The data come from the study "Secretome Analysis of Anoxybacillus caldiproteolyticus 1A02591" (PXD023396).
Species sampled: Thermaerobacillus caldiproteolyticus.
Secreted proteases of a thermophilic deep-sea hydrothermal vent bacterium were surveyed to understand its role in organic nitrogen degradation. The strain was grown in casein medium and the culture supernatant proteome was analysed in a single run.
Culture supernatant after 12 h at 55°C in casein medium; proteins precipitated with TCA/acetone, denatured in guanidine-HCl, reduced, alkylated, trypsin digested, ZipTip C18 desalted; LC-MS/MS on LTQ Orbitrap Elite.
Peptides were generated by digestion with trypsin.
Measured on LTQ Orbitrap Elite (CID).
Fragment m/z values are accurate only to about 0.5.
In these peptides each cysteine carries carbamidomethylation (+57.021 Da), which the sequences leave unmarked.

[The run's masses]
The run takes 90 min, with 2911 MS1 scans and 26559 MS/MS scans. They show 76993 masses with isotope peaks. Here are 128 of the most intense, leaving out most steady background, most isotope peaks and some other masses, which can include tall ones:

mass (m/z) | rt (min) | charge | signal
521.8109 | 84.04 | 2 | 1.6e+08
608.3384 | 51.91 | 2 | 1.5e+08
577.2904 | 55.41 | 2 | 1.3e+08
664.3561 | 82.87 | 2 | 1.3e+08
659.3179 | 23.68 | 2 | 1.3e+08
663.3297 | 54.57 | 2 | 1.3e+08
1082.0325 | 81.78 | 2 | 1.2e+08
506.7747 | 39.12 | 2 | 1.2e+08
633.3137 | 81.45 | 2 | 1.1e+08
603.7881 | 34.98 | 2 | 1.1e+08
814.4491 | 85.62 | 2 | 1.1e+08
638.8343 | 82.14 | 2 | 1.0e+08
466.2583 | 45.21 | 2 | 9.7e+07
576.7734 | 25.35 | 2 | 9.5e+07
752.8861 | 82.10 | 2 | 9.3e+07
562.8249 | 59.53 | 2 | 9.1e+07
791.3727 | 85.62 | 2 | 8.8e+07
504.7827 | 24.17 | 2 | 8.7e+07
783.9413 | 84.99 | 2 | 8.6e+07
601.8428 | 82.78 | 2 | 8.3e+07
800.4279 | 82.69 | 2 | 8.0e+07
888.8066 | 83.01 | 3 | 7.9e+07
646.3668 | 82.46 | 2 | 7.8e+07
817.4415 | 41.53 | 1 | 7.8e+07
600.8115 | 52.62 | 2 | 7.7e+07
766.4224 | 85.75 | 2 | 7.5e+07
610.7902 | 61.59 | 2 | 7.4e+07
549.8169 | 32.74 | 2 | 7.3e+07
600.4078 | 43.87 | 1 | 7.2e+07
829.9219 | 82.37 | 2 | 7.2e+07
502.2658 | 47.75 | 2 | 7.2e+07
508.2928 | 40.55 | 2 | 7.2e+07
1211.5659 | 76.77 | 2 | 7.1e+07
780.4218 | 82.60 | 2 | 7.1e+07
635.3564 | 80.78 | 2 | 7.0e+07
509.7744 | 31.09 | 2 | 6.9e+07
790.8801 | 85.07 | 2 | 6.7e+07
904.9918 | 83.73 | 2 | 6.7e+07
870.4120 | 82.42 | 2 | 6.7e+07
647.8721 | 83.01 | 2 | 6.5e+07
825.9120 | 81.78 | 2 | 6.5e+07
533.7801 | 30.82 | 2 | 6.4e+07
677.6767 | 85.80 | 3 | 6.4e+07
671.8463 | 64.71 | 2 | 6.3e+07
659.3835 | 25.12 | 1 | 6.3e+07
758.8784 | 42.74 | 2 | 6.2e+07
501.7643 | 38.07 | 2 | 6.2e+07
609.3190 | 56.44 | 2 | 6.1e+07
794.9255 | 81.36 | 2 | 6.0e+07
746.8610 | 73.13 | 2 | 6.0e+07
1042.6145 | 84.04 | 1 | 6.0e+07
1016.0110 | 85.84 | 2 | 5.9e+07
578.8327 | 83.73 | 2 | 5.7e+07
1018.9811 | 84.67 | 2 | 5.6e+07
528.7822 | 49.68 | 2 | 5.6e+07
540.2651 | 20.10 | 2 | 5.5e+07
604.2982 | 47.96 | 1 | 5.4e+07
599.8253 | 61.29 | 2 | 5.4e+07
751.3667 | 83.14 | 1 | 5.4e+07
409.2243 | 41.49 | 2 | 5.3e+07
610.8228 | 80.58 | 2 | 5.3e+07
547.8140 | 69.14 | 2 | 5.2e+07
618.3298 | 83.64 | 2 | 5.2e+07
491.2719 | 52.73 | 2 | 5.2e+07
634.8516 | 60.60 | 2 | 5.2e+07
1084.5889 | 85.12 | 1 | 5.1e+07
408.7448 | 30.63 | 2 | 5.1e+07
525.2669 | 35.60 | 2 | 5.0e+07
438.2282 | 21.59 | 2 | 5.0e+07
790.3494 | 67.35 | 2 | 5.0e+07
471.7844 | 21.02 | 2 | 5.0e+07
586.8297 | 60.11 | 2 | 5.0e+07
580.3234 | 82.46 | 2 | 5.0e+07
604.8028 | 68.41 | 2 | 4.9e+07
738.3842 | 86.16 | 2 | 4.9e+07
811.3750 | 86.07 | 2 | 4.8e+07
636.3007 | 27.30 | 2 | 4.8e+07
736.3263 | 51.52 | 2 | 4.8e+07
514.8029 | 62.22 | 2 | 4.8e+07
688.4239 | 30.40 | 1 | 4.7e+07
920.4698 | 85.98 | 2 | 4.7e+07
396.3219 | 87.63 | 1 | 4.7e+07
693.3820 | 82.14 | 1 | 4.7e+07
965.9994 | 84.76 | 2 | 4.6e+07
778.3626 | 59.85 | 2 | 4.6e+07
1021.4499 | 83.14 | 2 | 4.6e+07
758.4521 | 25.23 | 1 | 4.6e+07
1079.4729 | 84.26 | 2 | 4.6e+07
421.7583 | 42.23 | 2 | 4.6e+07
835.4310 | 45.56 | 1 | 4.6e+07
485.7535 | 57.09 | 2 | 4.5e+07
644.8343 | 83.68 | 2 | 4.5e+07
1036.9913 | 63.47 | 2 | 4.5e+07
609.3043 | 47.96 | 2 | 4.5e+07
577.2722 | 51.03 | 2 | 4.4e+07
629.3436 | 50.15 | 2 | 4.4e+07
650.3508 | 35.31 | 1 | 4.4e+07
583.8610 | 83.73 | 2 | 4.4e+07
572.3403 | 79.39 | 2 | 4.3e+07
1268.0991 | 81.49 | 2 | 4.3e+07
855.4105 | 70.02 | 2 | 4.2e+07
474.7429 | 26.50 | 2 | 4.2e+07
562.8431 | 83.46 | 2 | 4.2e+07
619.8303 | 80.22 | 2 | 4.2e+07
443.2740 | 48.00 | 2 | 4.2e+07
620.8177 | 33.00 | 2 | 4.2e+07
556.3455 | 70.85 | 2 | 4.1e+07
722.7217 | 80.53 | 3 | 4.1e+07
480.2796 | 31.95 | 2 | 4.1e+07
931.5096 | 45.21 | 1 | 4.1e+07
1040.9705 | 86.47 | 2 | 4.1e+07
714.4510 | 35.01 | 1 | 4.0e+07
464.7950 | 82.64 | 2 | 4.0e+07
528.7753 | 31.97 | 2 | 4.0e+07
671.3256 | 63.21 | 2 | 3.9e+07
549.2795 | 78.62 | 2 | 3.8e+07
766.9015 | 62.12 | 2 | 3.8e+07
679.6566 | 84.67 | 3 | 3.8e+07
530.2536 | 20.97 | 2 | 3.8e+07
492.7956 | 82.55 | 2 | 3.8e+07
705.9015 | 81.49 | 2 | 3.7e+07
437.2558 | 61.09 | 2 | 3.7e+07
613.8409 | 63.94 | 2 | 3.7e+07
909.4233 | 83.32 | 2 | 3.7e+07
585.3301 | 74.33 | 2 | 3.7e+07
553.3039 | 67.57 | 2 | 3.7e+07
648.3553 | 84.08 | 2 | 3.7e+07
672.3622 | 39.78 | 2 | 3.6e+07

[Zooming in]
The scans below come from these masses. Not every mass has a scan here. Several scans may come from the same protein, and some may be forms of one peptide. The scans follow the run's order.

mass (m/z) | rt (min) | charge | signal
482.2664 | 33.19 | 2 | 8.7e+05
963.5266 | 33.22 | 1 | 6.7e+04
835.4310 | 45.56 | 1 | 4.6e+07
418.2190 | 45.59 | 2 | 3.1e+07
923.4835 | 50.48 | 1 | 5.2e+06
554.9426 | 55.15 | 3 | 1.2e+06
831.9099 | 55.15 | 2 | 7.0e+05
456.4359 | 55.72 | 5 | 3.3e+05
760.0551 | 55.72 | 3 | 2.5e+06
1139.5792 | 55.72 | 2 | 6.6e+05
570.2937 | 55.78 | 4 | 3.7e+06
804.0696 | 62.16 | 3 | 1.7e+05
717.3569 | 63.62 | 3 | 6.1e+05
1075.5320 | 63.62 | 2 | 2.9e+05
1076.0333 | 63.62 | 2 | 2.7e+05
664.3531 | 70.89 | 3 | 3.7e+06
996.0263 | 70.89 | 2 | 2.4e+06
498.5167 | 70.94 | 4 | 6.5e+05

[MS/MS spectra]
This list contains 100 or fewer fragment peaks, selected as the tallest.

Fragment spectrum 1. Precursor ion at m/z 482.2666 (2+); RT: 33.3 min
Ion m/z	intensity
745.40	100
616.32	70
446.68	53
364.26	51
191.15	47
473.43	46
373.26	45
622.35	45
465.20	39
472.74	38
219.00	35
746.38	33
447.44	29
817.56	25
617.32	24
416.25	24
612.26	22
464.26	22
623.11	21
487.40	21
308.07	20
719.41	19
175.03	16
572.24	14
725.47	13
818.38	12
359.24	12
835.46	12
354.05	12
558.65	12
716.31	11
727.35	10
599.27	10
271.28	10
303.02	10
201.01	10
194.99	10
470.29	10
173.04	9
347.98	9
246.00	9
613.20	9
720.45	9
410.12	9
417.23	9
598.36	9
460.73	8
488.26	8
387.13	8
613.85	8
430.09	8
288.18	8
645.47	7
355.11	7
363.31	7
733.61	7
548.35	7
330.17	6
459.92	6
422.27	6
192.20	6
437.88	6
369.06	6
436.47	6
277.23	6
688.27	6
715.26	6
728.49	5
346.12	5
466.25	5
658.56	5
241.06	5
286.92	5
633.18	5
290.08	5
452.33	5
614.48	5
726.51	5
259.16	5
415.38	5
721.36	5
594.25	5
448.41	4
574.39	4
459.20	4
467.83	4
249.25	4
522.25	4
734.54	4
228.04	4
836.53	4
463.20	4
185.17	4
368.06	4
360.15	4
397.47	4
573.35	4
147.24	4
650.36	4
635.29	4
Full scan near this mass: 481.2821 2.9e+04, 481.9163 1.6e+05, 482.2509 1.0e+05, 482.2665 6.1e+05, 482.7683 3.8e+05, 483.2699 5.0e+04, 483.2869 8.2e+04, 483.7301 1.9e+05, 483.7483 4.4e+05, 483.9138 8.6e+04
Peptide: AFEEALRK - 0.98
Annotation:
191.15 → a2
201.01 → b2-H2O
219.00 → b2
303.02 → y2
330.17 → b3-H2O
347.98 → b3
373.26 → y6++
416.25 → y3
417.23 → y3 isotope
446.68 → y7++
459.20 → b4-H2O
470.29 → y4-NH3
473.43 → prec-H2O++
487.40 → y4
488.26 → y4 isotope
548.35 → b5
598.36 → y5-H2O
599.27 → y5-NH3
616.32 → y5
617.32 → y5 isotope
727.35 → y6-H2O
745.40 → y6
746.38 → y6 isotope
817.56 → b7
818.38 → b7 isotope

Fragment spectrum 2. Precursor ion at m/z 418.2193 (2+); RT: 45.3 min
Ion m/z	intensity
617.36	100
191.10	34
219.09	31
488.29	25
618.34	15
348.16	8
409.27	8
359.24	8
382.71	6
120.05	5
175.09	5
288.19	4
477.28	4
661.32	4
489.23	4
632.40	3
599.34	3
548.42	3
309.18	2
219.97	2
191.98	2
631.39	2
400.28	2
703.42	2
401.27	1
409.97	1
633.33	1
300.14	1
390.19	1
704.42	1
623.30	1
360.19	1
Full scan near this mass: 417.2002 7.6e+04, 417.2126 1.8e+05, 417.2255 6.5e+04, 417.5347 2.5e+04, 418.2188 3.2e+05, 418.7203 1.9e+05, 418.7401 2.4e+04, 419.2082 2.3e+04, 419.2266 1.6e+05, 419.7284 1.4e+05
Against scan 1, the neutral mass is about 128.09 Da lighter. The peaks in common include scan 1's b2, b3 and b5. Moved by the same mass: scan 1's y2 to 175.09 (y1 here), y3 to 288.19 (y2 here), y4 to 359.24 (y3 here), y5 to 488.29 (y4 here), y6 to 617.36 (y5 here).
Peptide: AFEEALR - 0.99
Annotation:
120.05 → imm(F)
175.09 → y1
191.10 → a2
219.09 → b2
288.19 → y2
309.18 → y5++
348.16 → b3
359.24 → y3
360.19 → y3 isotope
382.71 → y6++
409.27 → prec-H2O++
477.28 → b4
488.29 → y4
489.23 → y4 isotope
548.42 → b5
599.34 → y5-H2O
617.36 → y5
618.34 → y5 isotope
661.32 → b6

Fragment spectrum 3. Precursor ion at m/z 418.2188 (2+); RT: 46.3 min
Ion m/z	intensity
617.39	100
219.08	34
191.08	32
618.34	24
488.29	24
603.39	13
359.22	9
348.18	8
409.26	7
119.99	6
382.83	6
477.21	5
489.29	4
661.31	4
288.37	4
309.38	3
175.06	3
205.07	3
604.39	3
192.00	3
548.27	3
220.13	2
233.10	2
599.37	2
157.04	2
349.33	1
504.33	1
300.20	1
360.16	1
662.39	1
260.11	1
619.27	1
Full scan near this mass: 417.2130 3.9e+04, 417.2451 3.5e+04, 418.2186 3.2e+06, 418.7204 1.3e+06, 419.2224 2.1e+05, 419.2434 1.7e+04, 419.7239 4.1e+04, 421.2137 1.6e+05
The same precursor as scan 2. Recurring here: that scan's b6, y1, y2, y3, y4, y5, y5++ and y6++.
Peptide: AFEEALR - 0.99
Annotation:
119.99 → imm(F)
175.06 → y1
191.08 → a2
219.08 → b2
288.37 → y2
309.38 → y5++
348.18 → b3
359.22 → y3
360.16 → y3 isotope
382.83 → y6++
409.26 → prec-H2O++
477.21 → b4
488.29 → y4
489.29 → y4 isotope
548.27 → b5
599.37 → y5-H2O
617.39 → y5
618.34 → y5 isotope
661.31 → b6
662.39 → b6 isotope

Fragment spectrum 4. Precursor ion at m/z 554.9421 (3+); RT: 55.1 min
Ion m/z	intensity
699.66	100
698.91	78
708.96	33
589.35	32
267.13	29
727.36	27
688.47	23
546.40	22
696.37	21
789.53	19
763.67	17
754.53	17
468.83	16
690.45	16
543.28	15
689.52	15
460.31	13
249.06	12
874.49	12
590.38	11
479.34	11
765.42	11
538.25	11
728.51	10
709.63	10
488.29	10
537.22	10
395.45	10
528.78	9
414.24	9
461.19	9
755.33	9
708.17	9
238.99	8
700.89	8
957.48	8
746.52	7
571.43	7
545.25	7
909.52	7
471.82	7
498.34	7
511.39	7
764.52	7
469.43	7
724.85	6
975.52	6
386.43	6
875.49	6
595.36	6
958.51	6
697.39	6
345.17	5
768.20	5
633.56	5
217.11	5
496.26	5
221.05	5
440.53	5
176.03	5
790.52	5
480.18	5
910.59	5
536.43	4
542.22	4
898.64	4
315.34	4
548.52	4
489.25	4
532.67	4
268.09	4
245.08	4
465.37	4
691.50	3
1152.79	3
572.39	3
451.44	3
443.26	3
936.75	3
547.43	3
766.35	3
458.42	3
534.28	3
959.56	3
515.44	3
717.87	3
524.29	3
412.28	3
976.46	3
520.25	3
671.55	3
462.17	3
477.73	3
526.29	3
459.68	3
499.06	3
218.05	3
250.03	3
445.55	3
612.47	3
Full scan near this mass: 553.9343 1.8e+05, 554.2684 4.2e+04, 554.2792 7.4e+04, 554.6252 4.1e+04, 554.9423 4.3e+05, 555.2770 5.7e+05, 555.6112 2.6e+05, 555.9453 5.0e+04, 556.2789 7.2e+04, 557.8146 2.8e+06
Peptide: HEPFTDFTVEANKK - 0.99
Annotation:
249.06 → b2-H2O
267.13 → b2
395.45 → y7++
443.26 → y4-NH3
460.31 → y4
468.83 → y8++
479.34 → b8-H2O++
488.29 → b8++
511.39 → b4
526.29 → y9++
528.78 → b9-H2O++
538.25 → b9++
589.35 → y5
590.38 → y5 isotope
612.47 → b5
688.47 → y6
698.91 → y12++
727.36 → b6
728.51 → b6 isotope
754.53 → y13-H2O++
763.67 → y13++
789.53 → y7
790.52 → y7 isotope
874.49 → b7
875.49 → b7 isotope
957.48 → b8-H2O
958.51 → b8-H2O isotope
975.52 → b8
976.46 → b8 isotope
1152.79 → y10

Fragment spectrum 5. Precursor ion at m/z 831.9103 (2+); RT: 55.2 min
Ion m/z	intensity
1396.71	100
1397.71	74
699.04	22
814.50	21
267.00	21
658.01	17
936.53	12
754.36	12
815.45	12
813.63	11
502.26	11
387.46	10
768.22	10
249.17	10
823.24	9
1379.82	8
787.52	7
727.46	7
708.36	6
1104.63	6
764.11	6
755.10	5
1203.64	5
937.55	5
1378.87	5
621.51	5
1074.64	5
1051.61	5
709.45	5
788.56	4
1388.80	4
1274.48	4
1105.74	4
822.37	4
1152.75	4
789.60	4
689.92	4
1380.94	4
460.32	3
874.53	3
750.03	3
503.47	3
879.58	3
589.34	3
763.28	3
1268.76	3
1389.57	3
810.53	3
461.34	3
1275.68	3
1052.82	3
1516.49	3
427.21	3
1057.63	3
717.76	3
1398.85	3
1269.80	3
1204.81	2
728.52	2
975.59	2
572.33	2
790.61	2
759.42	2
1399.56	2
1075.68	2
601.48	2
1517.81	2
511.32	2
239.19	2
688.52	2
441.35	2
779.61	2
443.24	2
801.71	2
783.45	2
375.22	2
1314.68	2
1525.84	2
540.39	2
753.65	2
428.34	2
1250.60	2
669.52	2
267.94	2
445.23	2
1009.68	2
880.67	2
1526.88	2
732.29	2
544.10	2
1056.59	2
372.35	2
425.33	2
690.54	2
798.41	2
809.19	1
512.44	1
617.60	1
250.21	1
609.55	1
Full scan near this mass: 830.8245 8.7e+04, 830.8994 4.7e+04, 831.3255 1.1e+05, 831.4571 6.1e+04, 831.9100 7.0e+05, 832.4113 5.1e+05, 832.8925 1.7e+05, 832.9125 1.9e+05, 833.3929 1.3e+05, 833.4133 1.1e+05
Same neutral mass as scan 4, in a different charge state and at about the same time. The peaks in common include that scan's b4, b6, b7, b8, y4, y5, y10 and y12++.
Peptide: HEPFTDFTVEANKK - 0.99
Annotation:
239.19 → a2
249.17 → b2-H2O
267.00 → b2
460.32 → y4
511.32 → b4
572.33 → y5-NH3
589.34 → y5
699.04 → y12++
727.46 → b6
728.52 → b6 isotope
754.36 → y13-H2O++
823.24 → prec-H2O++
874.53 → b7
936.53 → y8
937.55 → y8 isotope
975.59 → b8
1051.61 → y9
1074.64 → b9
1075.68 → b9 isotope
1152.75 → y10
1203.64 → b10
1204.81 → b10 isotope
1274.48 → b11
1275.68 → b11 isotope
1379.82 → y12-NH3
1380.94 → y12-NH3 isotope
1388.80 → b12
1396.71 → y12
1397.71 → y12 isotope

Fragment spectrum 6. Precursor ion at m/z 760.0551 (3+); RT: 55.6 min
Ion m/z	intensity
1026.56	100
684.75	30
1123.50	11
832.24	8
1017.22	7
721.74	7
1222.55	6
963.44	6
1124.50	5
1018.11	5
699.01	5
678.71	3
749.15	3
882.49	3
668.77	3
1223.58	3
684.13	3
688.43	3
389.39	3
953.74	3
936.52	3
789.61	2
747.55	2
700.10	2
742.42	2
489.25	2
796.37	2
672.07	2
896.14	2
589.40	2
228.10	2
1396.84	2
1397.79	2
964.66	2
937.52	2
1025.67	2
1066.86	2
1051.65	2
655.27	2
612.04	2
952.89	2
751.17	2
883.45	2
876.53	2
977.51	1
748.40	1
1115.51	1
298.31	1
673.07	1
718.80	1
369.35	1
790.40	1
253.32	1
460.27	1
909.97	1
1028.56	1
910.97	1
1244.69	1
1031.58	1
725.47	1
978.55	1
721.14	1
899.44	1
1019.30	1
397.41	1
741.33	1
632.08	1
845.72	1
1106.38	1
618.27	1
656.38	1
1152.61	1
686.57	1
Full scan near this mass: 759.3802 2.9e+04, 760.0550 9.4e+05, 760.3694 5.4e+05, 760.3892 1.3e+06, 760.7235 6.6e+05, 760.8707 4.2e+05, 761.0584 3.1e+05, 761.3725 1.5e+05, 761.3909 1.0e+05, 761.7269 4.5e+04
Compared with scan 5, the neutral mass is about 615.34 Da heavier. Recurring here: that scan's y8 and y12++. Moved by the same mass: scan 5's b2 to 882.49 (b7 here).
Peptide: VQPYKHEPFTDFTVEANKK - 0.90
Annotation:
389.39 → y3
672.07 → b11++
684.75 → y17+++
688.43 → y6
699.01 → y12++
789.61 → y7
832.24 → y14++
882.49 → b7
883.45 → b7 isotope
896.14 → y15++
936.52 → y8
937.52 → y8 isotope
1017.22 → y17-H2O++

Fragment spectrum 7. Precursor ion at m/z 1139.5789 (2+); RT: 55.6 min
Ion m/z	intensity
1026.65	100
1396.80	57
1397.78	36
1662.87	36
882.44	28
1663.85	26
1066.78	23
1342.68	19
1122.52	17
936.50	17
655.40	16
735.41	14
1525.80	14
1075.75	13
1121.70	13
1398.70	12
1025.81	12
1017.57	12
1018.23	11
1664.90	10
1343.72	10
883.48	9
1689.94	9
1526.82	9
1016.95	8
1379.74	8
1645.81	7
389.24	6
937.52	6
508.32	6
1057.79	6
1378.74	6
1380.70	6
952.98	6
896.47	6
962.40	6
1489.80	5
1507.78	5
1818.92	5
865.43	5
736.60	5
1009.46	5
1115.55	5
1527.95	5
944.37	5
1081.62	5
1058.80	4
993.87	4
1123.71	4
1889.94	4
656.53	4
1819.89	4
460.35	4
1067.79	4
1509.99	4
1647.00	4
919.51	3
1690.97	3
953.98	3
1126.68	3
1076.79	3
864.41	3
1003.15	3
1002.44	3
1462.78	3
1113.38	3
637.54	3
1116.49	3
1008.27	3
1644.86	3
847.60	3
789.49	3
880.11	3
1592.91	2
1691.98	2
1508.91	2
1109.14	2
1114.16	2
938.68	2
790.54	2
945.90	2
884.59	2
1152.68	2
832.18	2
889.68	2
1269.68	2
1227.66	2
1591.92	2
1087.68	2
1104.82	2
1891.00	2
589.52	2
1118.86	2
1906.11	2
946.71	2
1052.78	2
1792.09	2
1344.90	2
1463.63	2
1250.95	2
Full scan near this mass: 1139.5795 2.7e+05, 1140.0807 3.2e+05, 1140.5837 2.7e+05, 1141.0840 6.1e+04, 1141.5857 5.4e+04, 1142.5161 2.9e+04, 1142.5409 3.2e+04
The same neutral mass as scan 6, in a different charge state and at about the same time. Recurring here: scan 6's b7, y3, y7 and y8.
Peptide: VQPYKHEPFTDFTVEANKK - 0.99
Annotation:
389.24 → y3
589.52 → y5
735.41 → b6-H2O
736.60 → b6-H2O isotope
789.49 → y7
864.41 → b7-H2O
865.43 → b7-NH3
882.44 → b7
883.48 → b7 isotope
919.51 → y8-NH3
936.50 → y8
937.52 → y8 isotope
1016.95 → y17-H2O++
1066.78 → b18++
1126.68 → b9
1152.68 → y10
1227.66 → b10
1342.68 → b11
1343.72 → b11 isotope
1378.74 → y12-H2O
1379.74 → y12-NH3
1380.70 → y12-NH3 isotope
1396.80 → y12
1397.78 → y12 isotope
1489.80 → b12
1507.78 → y13-H2O
1508.91 → y13-H2O isotope
1525.80 → y13
1526.82 → y13 isotope
1644.86 → y14-H2O
1645.81 → y14-NH3
1647.00 → y14-NH3 isotope
1662.87 → y14
1663.85 → y14 isotope
1689.94 → b14
1690.97 → b14 isotope
1818.92 → b15
1819.89 → b15 isotope
1889.94 → b16
1891.00 → b16 isotope

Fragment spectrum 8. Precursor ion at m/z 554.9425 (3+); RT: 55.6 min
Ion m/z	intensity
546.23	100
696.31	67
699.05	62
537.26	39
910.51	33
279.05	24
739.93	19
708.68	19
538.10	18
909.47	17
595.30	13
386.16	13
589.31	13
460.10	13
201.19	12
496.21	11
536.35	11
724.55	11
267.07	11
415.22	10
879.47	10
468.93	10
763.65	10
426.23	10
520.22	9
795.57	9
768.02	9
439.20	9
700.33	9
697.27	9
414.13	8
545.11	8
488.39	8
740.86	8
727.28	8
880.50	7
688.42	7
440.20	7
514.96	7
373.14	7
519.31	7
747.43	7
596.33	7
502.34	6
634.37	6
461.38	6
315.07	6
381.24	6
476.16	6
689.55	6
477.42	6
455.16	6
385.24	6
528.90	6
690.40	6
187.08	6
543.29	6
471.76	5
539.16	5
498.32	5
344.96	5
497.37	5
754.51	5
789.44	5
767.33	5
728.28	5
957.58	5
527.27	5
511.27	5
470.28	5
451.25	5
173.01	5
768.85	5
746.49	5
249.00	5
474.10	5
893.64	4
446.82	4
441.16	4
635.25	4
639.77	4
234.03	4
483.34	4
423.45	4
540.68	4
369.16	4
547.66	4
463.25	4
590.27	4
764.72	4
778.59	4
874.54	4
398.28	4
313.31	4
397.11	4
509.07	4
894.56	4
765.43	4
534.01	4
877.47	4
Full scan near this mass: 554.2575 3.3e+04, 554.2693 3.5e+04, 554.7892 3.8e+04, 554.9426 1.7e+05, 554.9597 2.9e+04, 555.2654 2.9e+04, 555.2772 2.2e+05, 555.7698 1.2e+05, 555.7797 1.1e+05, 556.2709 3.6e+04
Same neutral mass as scan 5, in a different charge state and at about the same time. The peaks in common include scan 5's b2, b4, b6, y5 and y12++.
Peptide: HEPFTDFTVEANKK - 0.99
Annotation:
267.07 → b2
468.93 → y8++
488.39 → b8++
511.27 → b4
589.31 → y5
590.27 → y5 isotope
688.42 → y6
699.05 → y12++
727.28 → b6
763.65 → y13++
789.44 → y7

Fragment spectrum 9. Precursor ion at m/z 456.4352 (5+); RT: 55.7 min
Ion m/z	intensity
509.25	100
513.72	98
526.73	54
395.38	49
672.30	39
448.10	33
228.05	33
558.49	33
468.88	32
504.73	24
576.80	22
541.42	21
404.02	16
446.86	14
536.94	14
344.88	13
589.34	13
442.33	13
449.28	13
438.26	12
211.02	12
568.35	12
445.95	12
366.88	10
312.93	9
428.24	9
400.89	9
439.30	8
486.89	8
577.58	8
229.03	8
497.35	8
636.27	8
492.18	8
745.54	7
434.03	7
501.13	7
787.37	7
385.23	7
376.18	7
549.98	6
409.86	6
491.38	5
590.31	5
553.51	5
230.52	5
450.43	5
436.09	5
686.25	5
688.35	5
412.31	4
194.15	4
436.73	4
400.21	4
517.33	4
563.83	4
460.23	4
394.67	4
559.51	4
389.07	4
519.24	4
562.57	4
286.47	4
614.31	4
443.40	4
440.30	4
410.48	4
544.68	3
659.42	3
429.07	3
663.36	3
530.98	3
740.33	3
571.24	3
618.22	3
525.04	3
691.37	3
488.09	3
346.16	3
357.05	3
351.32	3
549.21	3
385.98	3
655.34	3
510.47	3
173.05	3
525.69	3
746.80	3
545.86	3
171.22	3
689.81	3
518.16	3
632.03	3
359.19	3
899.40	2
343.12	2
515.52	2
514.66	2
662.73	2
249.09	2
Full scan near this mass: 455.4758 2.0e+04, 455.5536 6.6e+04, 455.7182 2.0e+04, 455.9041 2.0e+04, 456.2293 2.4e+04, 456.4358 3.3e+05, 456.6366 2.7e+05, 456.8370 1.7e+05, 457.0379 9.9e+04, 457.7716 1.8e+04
Relative to scan 8, the neutral mass is about 615.33 Da heavier. Shared peaks include scan 8's y5, y6 and y8++.
Peptide: VQPYKHEPFTDFTVEANKK - 0.99
Annotation:
211.02 → b2-NH3
228.05 → b2
344.88 → y6++
395.38 → y7++
468.88 → y8++
509.25 → y13+++
526.73 → y9++
576.80 → y10++
589.34 → y5
590.31 → y5 isotope
672.30 → b11++
688.35 → y6

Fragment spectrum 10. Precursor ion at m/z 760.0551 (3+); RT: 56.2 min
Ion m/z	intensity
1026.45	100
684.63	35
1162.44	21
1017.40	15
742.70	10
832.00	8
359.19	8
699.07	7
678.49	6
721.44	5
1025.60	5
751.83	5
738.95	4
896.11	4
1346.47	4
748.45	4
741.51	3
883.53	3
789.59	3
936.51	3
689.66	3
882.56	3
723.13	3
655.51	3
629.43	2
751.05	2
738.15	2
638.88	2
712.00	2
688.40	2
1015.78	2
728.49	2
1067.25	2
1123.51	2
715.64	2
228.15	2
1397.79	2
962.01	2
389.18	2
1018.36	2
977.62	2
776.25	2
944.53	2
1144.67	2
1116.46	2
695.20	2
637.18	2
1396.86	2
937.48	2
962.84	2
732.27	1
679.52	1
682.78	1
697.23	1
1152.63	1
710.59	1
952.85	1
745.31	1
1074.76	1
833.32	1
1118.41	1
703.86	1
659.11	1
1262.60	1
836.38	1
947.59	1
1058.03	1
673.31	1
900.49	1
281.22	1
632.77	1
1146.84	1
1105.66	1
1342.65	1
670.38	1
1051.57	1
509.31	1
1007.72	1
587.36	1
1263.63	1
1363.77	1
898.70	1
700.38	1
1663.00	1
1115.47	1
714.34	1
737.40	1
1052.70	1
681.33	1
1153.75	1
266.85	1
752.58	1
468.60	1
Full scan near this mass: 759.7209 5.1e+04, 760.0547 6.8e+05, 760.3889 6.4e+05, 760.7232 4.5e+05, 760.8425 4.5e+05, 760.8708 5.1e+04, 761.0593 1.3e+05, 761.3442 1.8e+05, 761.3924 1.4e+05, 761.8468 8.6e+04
Same precursor as scan 6. Shared peaks include scan 6's b7, y6, y7, y12++, y14++, y15++ and y17+++.
Peptide: VQPYKHEPFTDFTVEANKK - 0.99
Annotation:
228.15 → b2
684.63 → y17+++
688.40 → y6
699.07 → y12++
789.59 → y7
832.00 → y14++
882.56 → b7
896.11 → y15++
1017.40 → y17-H2O++
1026.45 → y17++

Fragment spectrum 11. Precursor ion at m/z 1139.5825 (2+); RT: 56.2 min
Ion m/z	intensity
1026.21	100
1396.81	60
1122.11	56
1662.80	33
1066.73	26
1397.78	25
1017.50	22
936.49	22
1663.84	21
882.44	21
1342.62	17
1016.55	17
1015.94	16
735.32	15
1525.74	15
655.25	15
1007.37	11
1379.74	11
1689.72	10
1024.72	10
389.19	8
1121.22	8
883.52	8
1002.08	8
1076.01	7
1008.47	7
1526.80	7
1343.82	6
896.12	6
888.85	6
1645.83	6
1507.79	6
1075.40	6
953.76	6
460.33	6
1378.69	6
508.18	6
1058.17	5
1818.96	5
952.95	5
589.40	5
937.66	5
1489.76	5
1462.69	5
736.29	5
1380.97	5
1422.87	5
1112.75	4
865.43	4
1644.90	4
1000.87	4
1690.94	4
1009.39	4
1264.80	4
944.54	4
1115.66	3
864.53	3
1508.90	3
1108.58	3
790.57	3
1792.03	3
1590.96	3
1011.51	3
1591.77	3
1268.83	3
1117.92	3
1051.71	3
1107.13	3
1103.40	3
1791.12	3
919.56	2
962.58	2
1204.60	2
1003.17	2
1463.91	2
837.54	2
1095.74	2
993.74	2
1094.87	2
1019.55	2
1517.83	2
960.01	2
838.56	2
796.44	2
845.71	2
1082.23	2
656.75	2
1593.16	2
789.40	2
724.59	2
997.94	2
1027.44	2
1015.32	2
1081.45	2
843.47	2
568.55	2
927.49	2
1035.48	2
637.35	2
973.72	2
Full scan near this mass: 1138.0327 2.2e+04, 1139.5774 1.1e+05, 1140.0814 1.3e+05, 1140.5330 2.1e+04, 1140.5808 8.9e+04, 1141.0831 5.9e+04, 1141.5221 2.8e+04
The same neutral mass as scan 6, in a different charge state. Shared peaks include scan 6's b7, y3, y7 and y8.
Peptide: VQPYKHEPFTDFTVEANKK - 0.99
Annotation:
389.19 → y3
589.40 → y5
735.32 → b6-H2O
789.40 → y7
864.53 → b7-H2O
865.43 → b7-NH3
882.44 → b7
883.52 → b7 isotope
919.56 → y8-NH3
936.49 → y8
937.66 → y8 isotope
962.58 → b8-NH3
1017.50 → y17-H2O++ or y17-NH3++
1026.21 → y17++
1066.73 → b18++
1108.58 → b9-H2O
1342.62 → b11
1343.82 → b11 isotope
1378.69 → y12-H2O
1379.74 → y12-NH3
1396.81 → y12
1397.78 → y12 isotope
1489.76 → b12
1507.79 → y13-H2O
1508.90 → y13-H2O isotope
1525.74 → y13
1526.80 → y13 isotope
1645.83 → y14-NH3
1662.80 → y14
1663.84 → y14 isotope
1689.72 → b14
1818.96 → b15

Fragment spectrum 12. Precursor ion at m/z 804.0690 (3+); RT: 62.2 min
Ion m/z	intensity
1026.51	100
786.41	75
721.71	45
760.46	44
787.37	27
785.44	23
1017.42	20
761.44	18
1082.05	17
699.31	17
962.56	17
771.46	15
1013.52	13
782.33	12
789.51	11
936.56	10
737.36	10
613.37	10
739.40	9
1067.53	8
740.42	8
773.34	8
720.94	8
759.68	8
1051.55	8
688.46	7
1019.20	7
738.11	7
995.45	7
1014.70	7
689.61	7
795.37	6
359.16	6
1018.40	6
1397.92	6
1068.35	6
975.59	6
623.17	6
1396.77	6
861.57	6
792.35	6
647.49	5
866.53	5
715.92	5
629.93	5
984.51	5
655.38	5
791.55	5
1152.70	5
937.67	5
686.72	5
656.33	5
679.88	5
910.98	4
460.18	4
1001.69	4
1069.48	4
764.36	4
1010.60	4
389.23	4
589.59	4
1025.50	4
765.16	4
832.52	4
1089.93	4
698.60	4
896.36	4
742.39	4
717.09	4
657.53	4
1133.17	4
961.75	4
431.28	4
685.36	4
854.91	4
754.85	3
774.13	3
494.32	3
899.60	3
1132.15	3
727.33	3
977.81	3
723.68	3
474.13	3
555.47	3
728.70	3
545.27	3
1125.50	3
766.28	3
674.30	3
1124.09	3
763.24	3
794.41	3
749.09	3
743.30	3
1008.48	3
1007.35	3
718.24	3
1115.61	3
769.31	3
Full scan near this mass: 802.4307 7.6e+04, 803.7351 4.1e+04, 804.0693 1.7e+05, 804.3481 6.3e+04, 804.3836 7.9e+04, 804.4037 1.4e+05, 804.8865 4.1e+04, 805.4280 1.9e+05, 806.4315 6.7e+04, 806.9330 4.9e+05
Peptide: MVQPYKHEPFTDFTVEANKK isolated at M+1 - 0.99
Annotation:
359.16 → b3
389.23 → y3
688.46 → y6
699.31 → y12++
737.36 → b12++
760.46 → y19+++
771.46 → y7-H2O
789.51 → y7
936.56 → y8
937.67 → y8 isotope
1013.52 → b8
1014.70 → b8 isotope
1017.42 → y17-H2O++ or y17-NH3++
1026.51 → y17++
1051.55 → y9
1152.70 → y10
1396.77 → y12
1397.92 → y12 isotope

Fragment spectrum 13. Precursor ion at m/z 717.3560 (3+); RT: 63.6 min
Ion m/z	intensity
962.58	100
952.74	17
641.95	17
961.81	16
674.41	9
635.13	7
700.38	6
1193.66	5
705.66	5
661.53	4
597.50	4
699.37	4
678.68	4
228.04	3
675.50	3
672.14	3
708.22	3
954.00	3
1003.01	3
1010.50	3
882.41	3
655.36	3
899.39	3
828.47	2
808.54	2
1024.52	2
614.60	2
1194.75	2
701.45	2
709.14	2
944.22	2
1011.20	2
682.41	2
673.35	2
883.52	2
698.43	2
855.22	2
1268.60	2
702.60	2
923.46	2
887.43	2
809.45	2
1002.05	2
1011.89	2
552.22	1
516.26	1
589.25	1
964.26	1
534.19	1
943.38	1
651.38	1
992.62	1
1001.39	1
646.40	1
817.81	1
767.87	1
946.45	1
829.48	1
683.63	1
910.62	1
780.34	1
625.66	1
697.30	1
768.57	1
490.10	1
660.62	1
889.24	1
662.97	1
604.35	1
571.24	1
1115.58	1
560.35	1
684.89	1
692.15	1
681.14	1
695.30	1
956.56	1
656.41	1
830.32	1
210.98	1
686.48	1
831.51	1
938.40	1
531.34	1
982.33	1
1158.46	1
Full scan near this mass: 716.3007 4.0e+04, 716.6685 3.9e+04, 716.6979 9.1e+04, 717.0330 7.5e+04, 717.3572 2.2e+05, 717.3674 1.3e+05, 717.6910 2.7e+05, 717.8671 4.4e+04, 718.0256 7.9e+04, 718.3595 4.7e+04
Compared with scan 7, this peptide measures about 128.10 Da lighter. The peaks in common include scan 7's b7. Shifted by that mass: that scan's y7 to 661.53 (y6 here), y8 to 808.54 (y7 here), y10 to 1024.52 (y9 here).
Peptide: VQPYKHEPFTDFTVEANK - 0.99
Annotation:
228.04 → b2
614.60 → b10++
635.13 → y11++
641.95 → y16+++
661.53 → y6
672.14 → b11++
699.37 → y12++
808.54 → y7
809.45 → y7 isotope
882.41 → b7
883.52 → b7 isotope
961.81 → y16++
1024.52 → y9

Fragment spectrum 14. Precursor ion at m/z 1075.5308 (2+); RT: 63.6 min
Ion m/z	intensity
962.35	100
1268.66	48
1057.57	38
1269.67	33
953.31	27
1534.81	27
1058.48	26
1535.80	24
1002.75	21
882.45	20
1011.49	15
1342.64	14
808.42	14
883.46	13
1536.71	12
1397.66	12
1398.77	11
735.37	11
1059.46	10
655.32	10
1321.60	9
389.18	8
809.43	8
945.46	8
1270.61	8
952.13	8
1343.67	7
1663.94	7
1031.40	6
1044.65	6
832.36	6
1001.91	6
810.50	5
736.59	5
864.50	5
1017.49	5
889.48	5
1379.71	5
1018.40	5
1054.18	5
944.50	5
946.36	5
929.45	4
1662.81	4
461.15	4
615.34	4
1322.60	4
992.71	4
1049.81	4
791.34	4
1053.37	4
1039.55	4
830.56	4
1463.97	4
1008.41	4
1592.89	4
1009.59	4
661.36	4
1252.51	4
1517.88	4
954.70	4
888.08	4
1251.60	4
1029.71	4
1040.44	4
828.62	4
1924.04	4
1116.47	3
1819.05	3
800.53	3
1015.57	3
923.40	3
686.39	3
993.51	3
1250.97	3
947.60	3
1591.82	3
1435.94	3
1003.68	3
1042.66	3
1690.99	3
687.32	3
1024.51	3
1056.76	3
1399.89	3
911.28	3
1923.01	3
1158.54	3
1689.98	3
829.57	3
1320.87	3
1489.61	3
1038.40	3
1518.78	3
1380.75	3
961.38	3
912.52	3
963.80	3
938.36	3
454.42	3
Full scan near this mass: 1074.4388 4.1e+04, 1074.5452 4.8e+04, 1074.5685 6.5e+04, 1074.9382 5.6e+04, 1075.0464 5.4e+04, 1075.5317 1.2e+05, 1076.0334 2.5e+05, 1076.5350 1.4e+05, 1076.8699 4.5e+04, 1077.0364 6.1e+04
The same neutral mass as scan 13, at another charge and at about the same time. Recurring here: scan 13's b7, y6, y7 and y9.
Peptide: VQPYKHEPFTDFTVEANK - 0.99
Annotation:
461.15 → y4
661.36 → y6
735.37 → b6-H2O
791.34 → y7-NH3
808.42 → y7
809.43 → y7 isotope
864.50 → b7-H2O
882.45 → b7
883.46 → b7 isotope
923.40 → y8
962.35 → y16++ or b8-NH3
1002.75 → b17++
1024.51 → y9
1251.60 → y11-NH3
1268.66 → y11
1269.67 → y11 isotope
1342.64 → b11
1343.67 → b11 isotope
1379.71 → y12-H2O
1380.75 → y12-H2O isotope
1397.66 → y12
1398.77 → y12 isotope
1534.81 → y13
1535.80 → y13 isotope
1662.81 → y14
1923.01 → y16
1924.04 → y16 isotope

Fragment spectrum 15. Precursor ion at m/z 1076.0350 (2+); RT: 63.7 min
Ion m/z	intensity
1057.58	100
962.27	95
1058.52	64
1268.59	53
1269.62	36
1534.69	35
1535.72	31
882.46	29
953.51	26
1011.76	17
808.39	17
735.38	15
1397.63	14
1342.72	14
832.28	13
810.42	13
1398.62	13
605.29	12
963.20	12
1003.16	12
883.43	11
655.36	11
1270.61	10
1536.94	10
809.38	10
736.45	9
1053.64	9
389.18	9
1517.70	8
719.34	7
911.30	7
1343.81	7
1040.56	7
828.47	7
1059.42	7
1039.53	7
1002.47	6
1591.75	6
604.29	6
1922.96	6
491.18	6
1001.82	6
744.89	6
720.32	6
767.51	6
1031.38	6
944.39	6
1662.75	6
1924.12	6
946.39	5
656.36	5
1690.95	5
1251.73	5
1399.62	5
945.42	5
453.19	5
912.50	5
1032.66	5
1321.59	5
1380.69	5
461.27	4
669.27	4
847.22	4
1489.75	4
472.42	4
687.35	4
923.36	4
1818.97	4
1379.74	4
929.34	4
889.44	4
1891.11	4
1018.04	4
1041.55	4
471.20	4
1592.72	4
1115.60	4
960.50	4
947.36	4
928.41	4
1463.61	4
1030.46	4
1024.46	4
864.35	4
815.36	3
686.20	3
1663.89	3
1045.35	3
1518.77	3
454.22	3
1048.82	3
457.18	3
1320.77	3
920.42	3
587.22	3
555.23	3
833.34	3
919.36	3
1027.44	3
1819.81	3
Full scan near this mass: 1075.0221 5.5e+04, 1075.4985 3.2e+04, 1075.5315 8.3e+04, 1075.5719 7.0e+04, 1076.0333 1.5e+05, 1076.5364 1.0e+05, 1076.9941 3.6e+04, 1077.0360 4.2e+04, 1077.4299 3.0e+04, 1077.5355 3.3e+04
Peptide: VQPYKHEPFTDFTVEANK isolated at M+1 - 0.99
Annotation:
461.27 → y4
471.20 → b4-NH3
605.29 → b10-H2O++
735.38 → b6-H2O
808.39 → y7
809.38 → y7 isotope
832.28 → y14++
864.35 → b7-H2O
882.46 → b7
883.43 → b7 isotope
923.36 → y8
962.27 → y16++
1024.46 → y9
1268.59 → y11
1269.62 → y11 isotope
1342.72 → b11
1343.81 → b11 isotope
1380.69 → y12-NH3
1397.63 → y12
1398.62 → y12 isotope
1489.75 → b12
1517.70 → y13-NH3
1518.77 → y13-NH3 isotope
1534.69 → y13
1535.72 → y13 isotope
1662.75 → y14
1663.89 → y14 isotope
1818.97 → b15
1819.81 → b15 isotope
1922.96 → y16
1924.12 → y16 isotope

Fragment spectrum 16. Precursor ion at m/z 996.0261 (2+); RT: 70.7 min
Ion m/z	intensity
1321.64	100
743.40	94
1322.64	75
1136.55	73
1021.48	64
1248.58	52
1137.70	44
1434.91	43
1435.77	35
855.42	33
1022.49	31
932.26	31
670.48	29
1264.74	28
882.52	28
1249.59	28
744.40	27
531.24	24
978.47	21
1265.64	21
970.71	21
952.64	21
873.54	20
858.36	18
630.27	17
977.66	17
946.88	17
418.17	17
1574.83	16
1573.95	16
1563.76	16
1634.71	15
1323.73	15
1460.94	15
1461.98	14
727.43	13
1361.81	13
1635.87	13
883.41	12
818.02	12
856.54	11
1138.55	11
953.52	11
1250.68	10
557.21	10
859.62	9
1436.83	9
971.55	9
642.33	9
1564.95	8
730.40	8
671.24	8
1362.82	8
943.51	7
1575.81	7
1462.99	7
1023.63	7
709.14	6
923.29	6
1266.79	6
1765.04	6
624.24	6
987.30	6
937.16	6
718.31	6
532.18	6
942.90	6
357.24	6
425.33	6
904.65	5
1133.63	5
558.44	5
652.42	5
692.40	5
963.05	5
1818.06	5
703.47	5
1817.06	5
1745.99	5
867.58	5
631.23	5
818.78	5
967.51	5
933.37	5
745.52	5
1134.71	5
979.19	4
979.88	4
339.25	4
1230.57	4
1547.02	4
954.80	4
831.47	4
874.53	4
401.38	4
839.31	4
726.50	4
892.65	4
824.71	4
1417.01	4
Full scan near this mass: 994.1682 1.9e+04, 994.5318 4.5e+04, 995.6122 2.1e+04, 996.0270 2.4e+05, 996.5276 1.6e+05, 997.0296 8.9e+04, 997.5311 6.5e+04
Peptide: KVEAELGKDYDLVIGGER - 0.99
Annotation:
339.25 → b3-H2O
357.24 → b3
418.17 → y4
531.24 → y5
532.18 → y5 isotope
557.21 → b5
630.27 → y6
631.23 → y6 isotope
642.33 → a6
670.48 → b6
727.43 → b7
743.40 → y7
744.40 → y7 isotope
818.02 → y15++
855.42 → b8
856.54 → b8 isotope
858.36 → y8
873.54 → y16-H2O++
882.52 → y16++
932.26 → y17++
1021.48 → y9
1022.49 → y9 isotope
1133.63 → b10
1136.55 → y10
1137.70 → y10 isotope
1230.57 → b11-H2O
1248.58 → b11
1249.59 → b11 isotope
1264.74 → y11
1265.64 → y11 isotope
1321.64 → y12
1322.64 → y12 isotope
1434.91 → y13
1435.77 → y13 isotope
1563.76 → y14
1564.95 → y14 isotope
1573.95 → b14
1574.83 → b14 isotope
1634.71 → y15
1635.87 → y15 isotope

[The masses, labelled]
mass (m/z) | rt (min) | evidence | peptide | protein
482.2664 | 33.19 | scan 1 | AFEEALRK | rocA
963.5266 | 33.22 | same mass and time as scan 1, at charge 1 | AFEEALRK | rocA
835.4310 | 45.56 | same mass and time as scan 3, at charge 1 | AFEEALR | rocA
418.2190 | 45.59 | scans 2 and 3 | AFEEALR | rocA
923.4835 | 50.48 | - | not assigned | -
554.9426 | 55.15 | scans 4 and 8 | HEPFTDFTVEANKK | rocA
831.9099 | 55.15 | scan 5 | HEPFTDFTVEANKK | rocA
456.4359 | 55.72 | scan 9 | VQPYKHEPFTDFTVEANKK | rocA
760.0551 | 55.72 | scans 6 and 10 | VQPYKHEPFTDFTVEANKK | rocA
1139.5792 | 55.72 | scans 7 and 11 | VQPYKHEPFTDFTVEANKK | rocA
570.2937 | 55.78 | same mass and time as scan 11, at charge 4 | VQPYKHEPFTDFTVEANKK | rocA
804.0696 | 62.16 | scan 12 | MVQPYKHEPFTDFTVEANKK isolated at M+1 | rocA
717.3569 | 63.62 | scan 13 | VQPYKHEPFTDFTVEANK | rocA
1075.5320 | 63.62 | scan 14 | VQPYKHEPFTDFTVEANK | rocA
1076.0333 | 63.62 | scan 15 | VQPYKHEPFTDFTVEANK isolated at M+1 | rocA
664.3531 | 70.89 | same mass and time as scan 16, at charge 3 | KVEAELGKDYDLVIGGER | rocA
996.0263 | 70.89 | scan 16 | KVEAELGKDYDLVIGGER | rocA
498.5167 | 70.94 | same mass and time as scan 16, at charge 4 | KVEAELGKDYDLVIGGER | rocA

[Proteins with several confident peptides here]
- Scans 1, 2, 3, 4, 5, 6, 7, 8, 9, 10, 11, 12, 13, 14, 15 and 16: 7 peptides of 1-pyrroline-5-carboxylate dehydrogenase (rocA, A0A7V9ZA40, Thermaerobacillus caldiproteolyticus). These scans cover residues 1-45 of its 515 residues.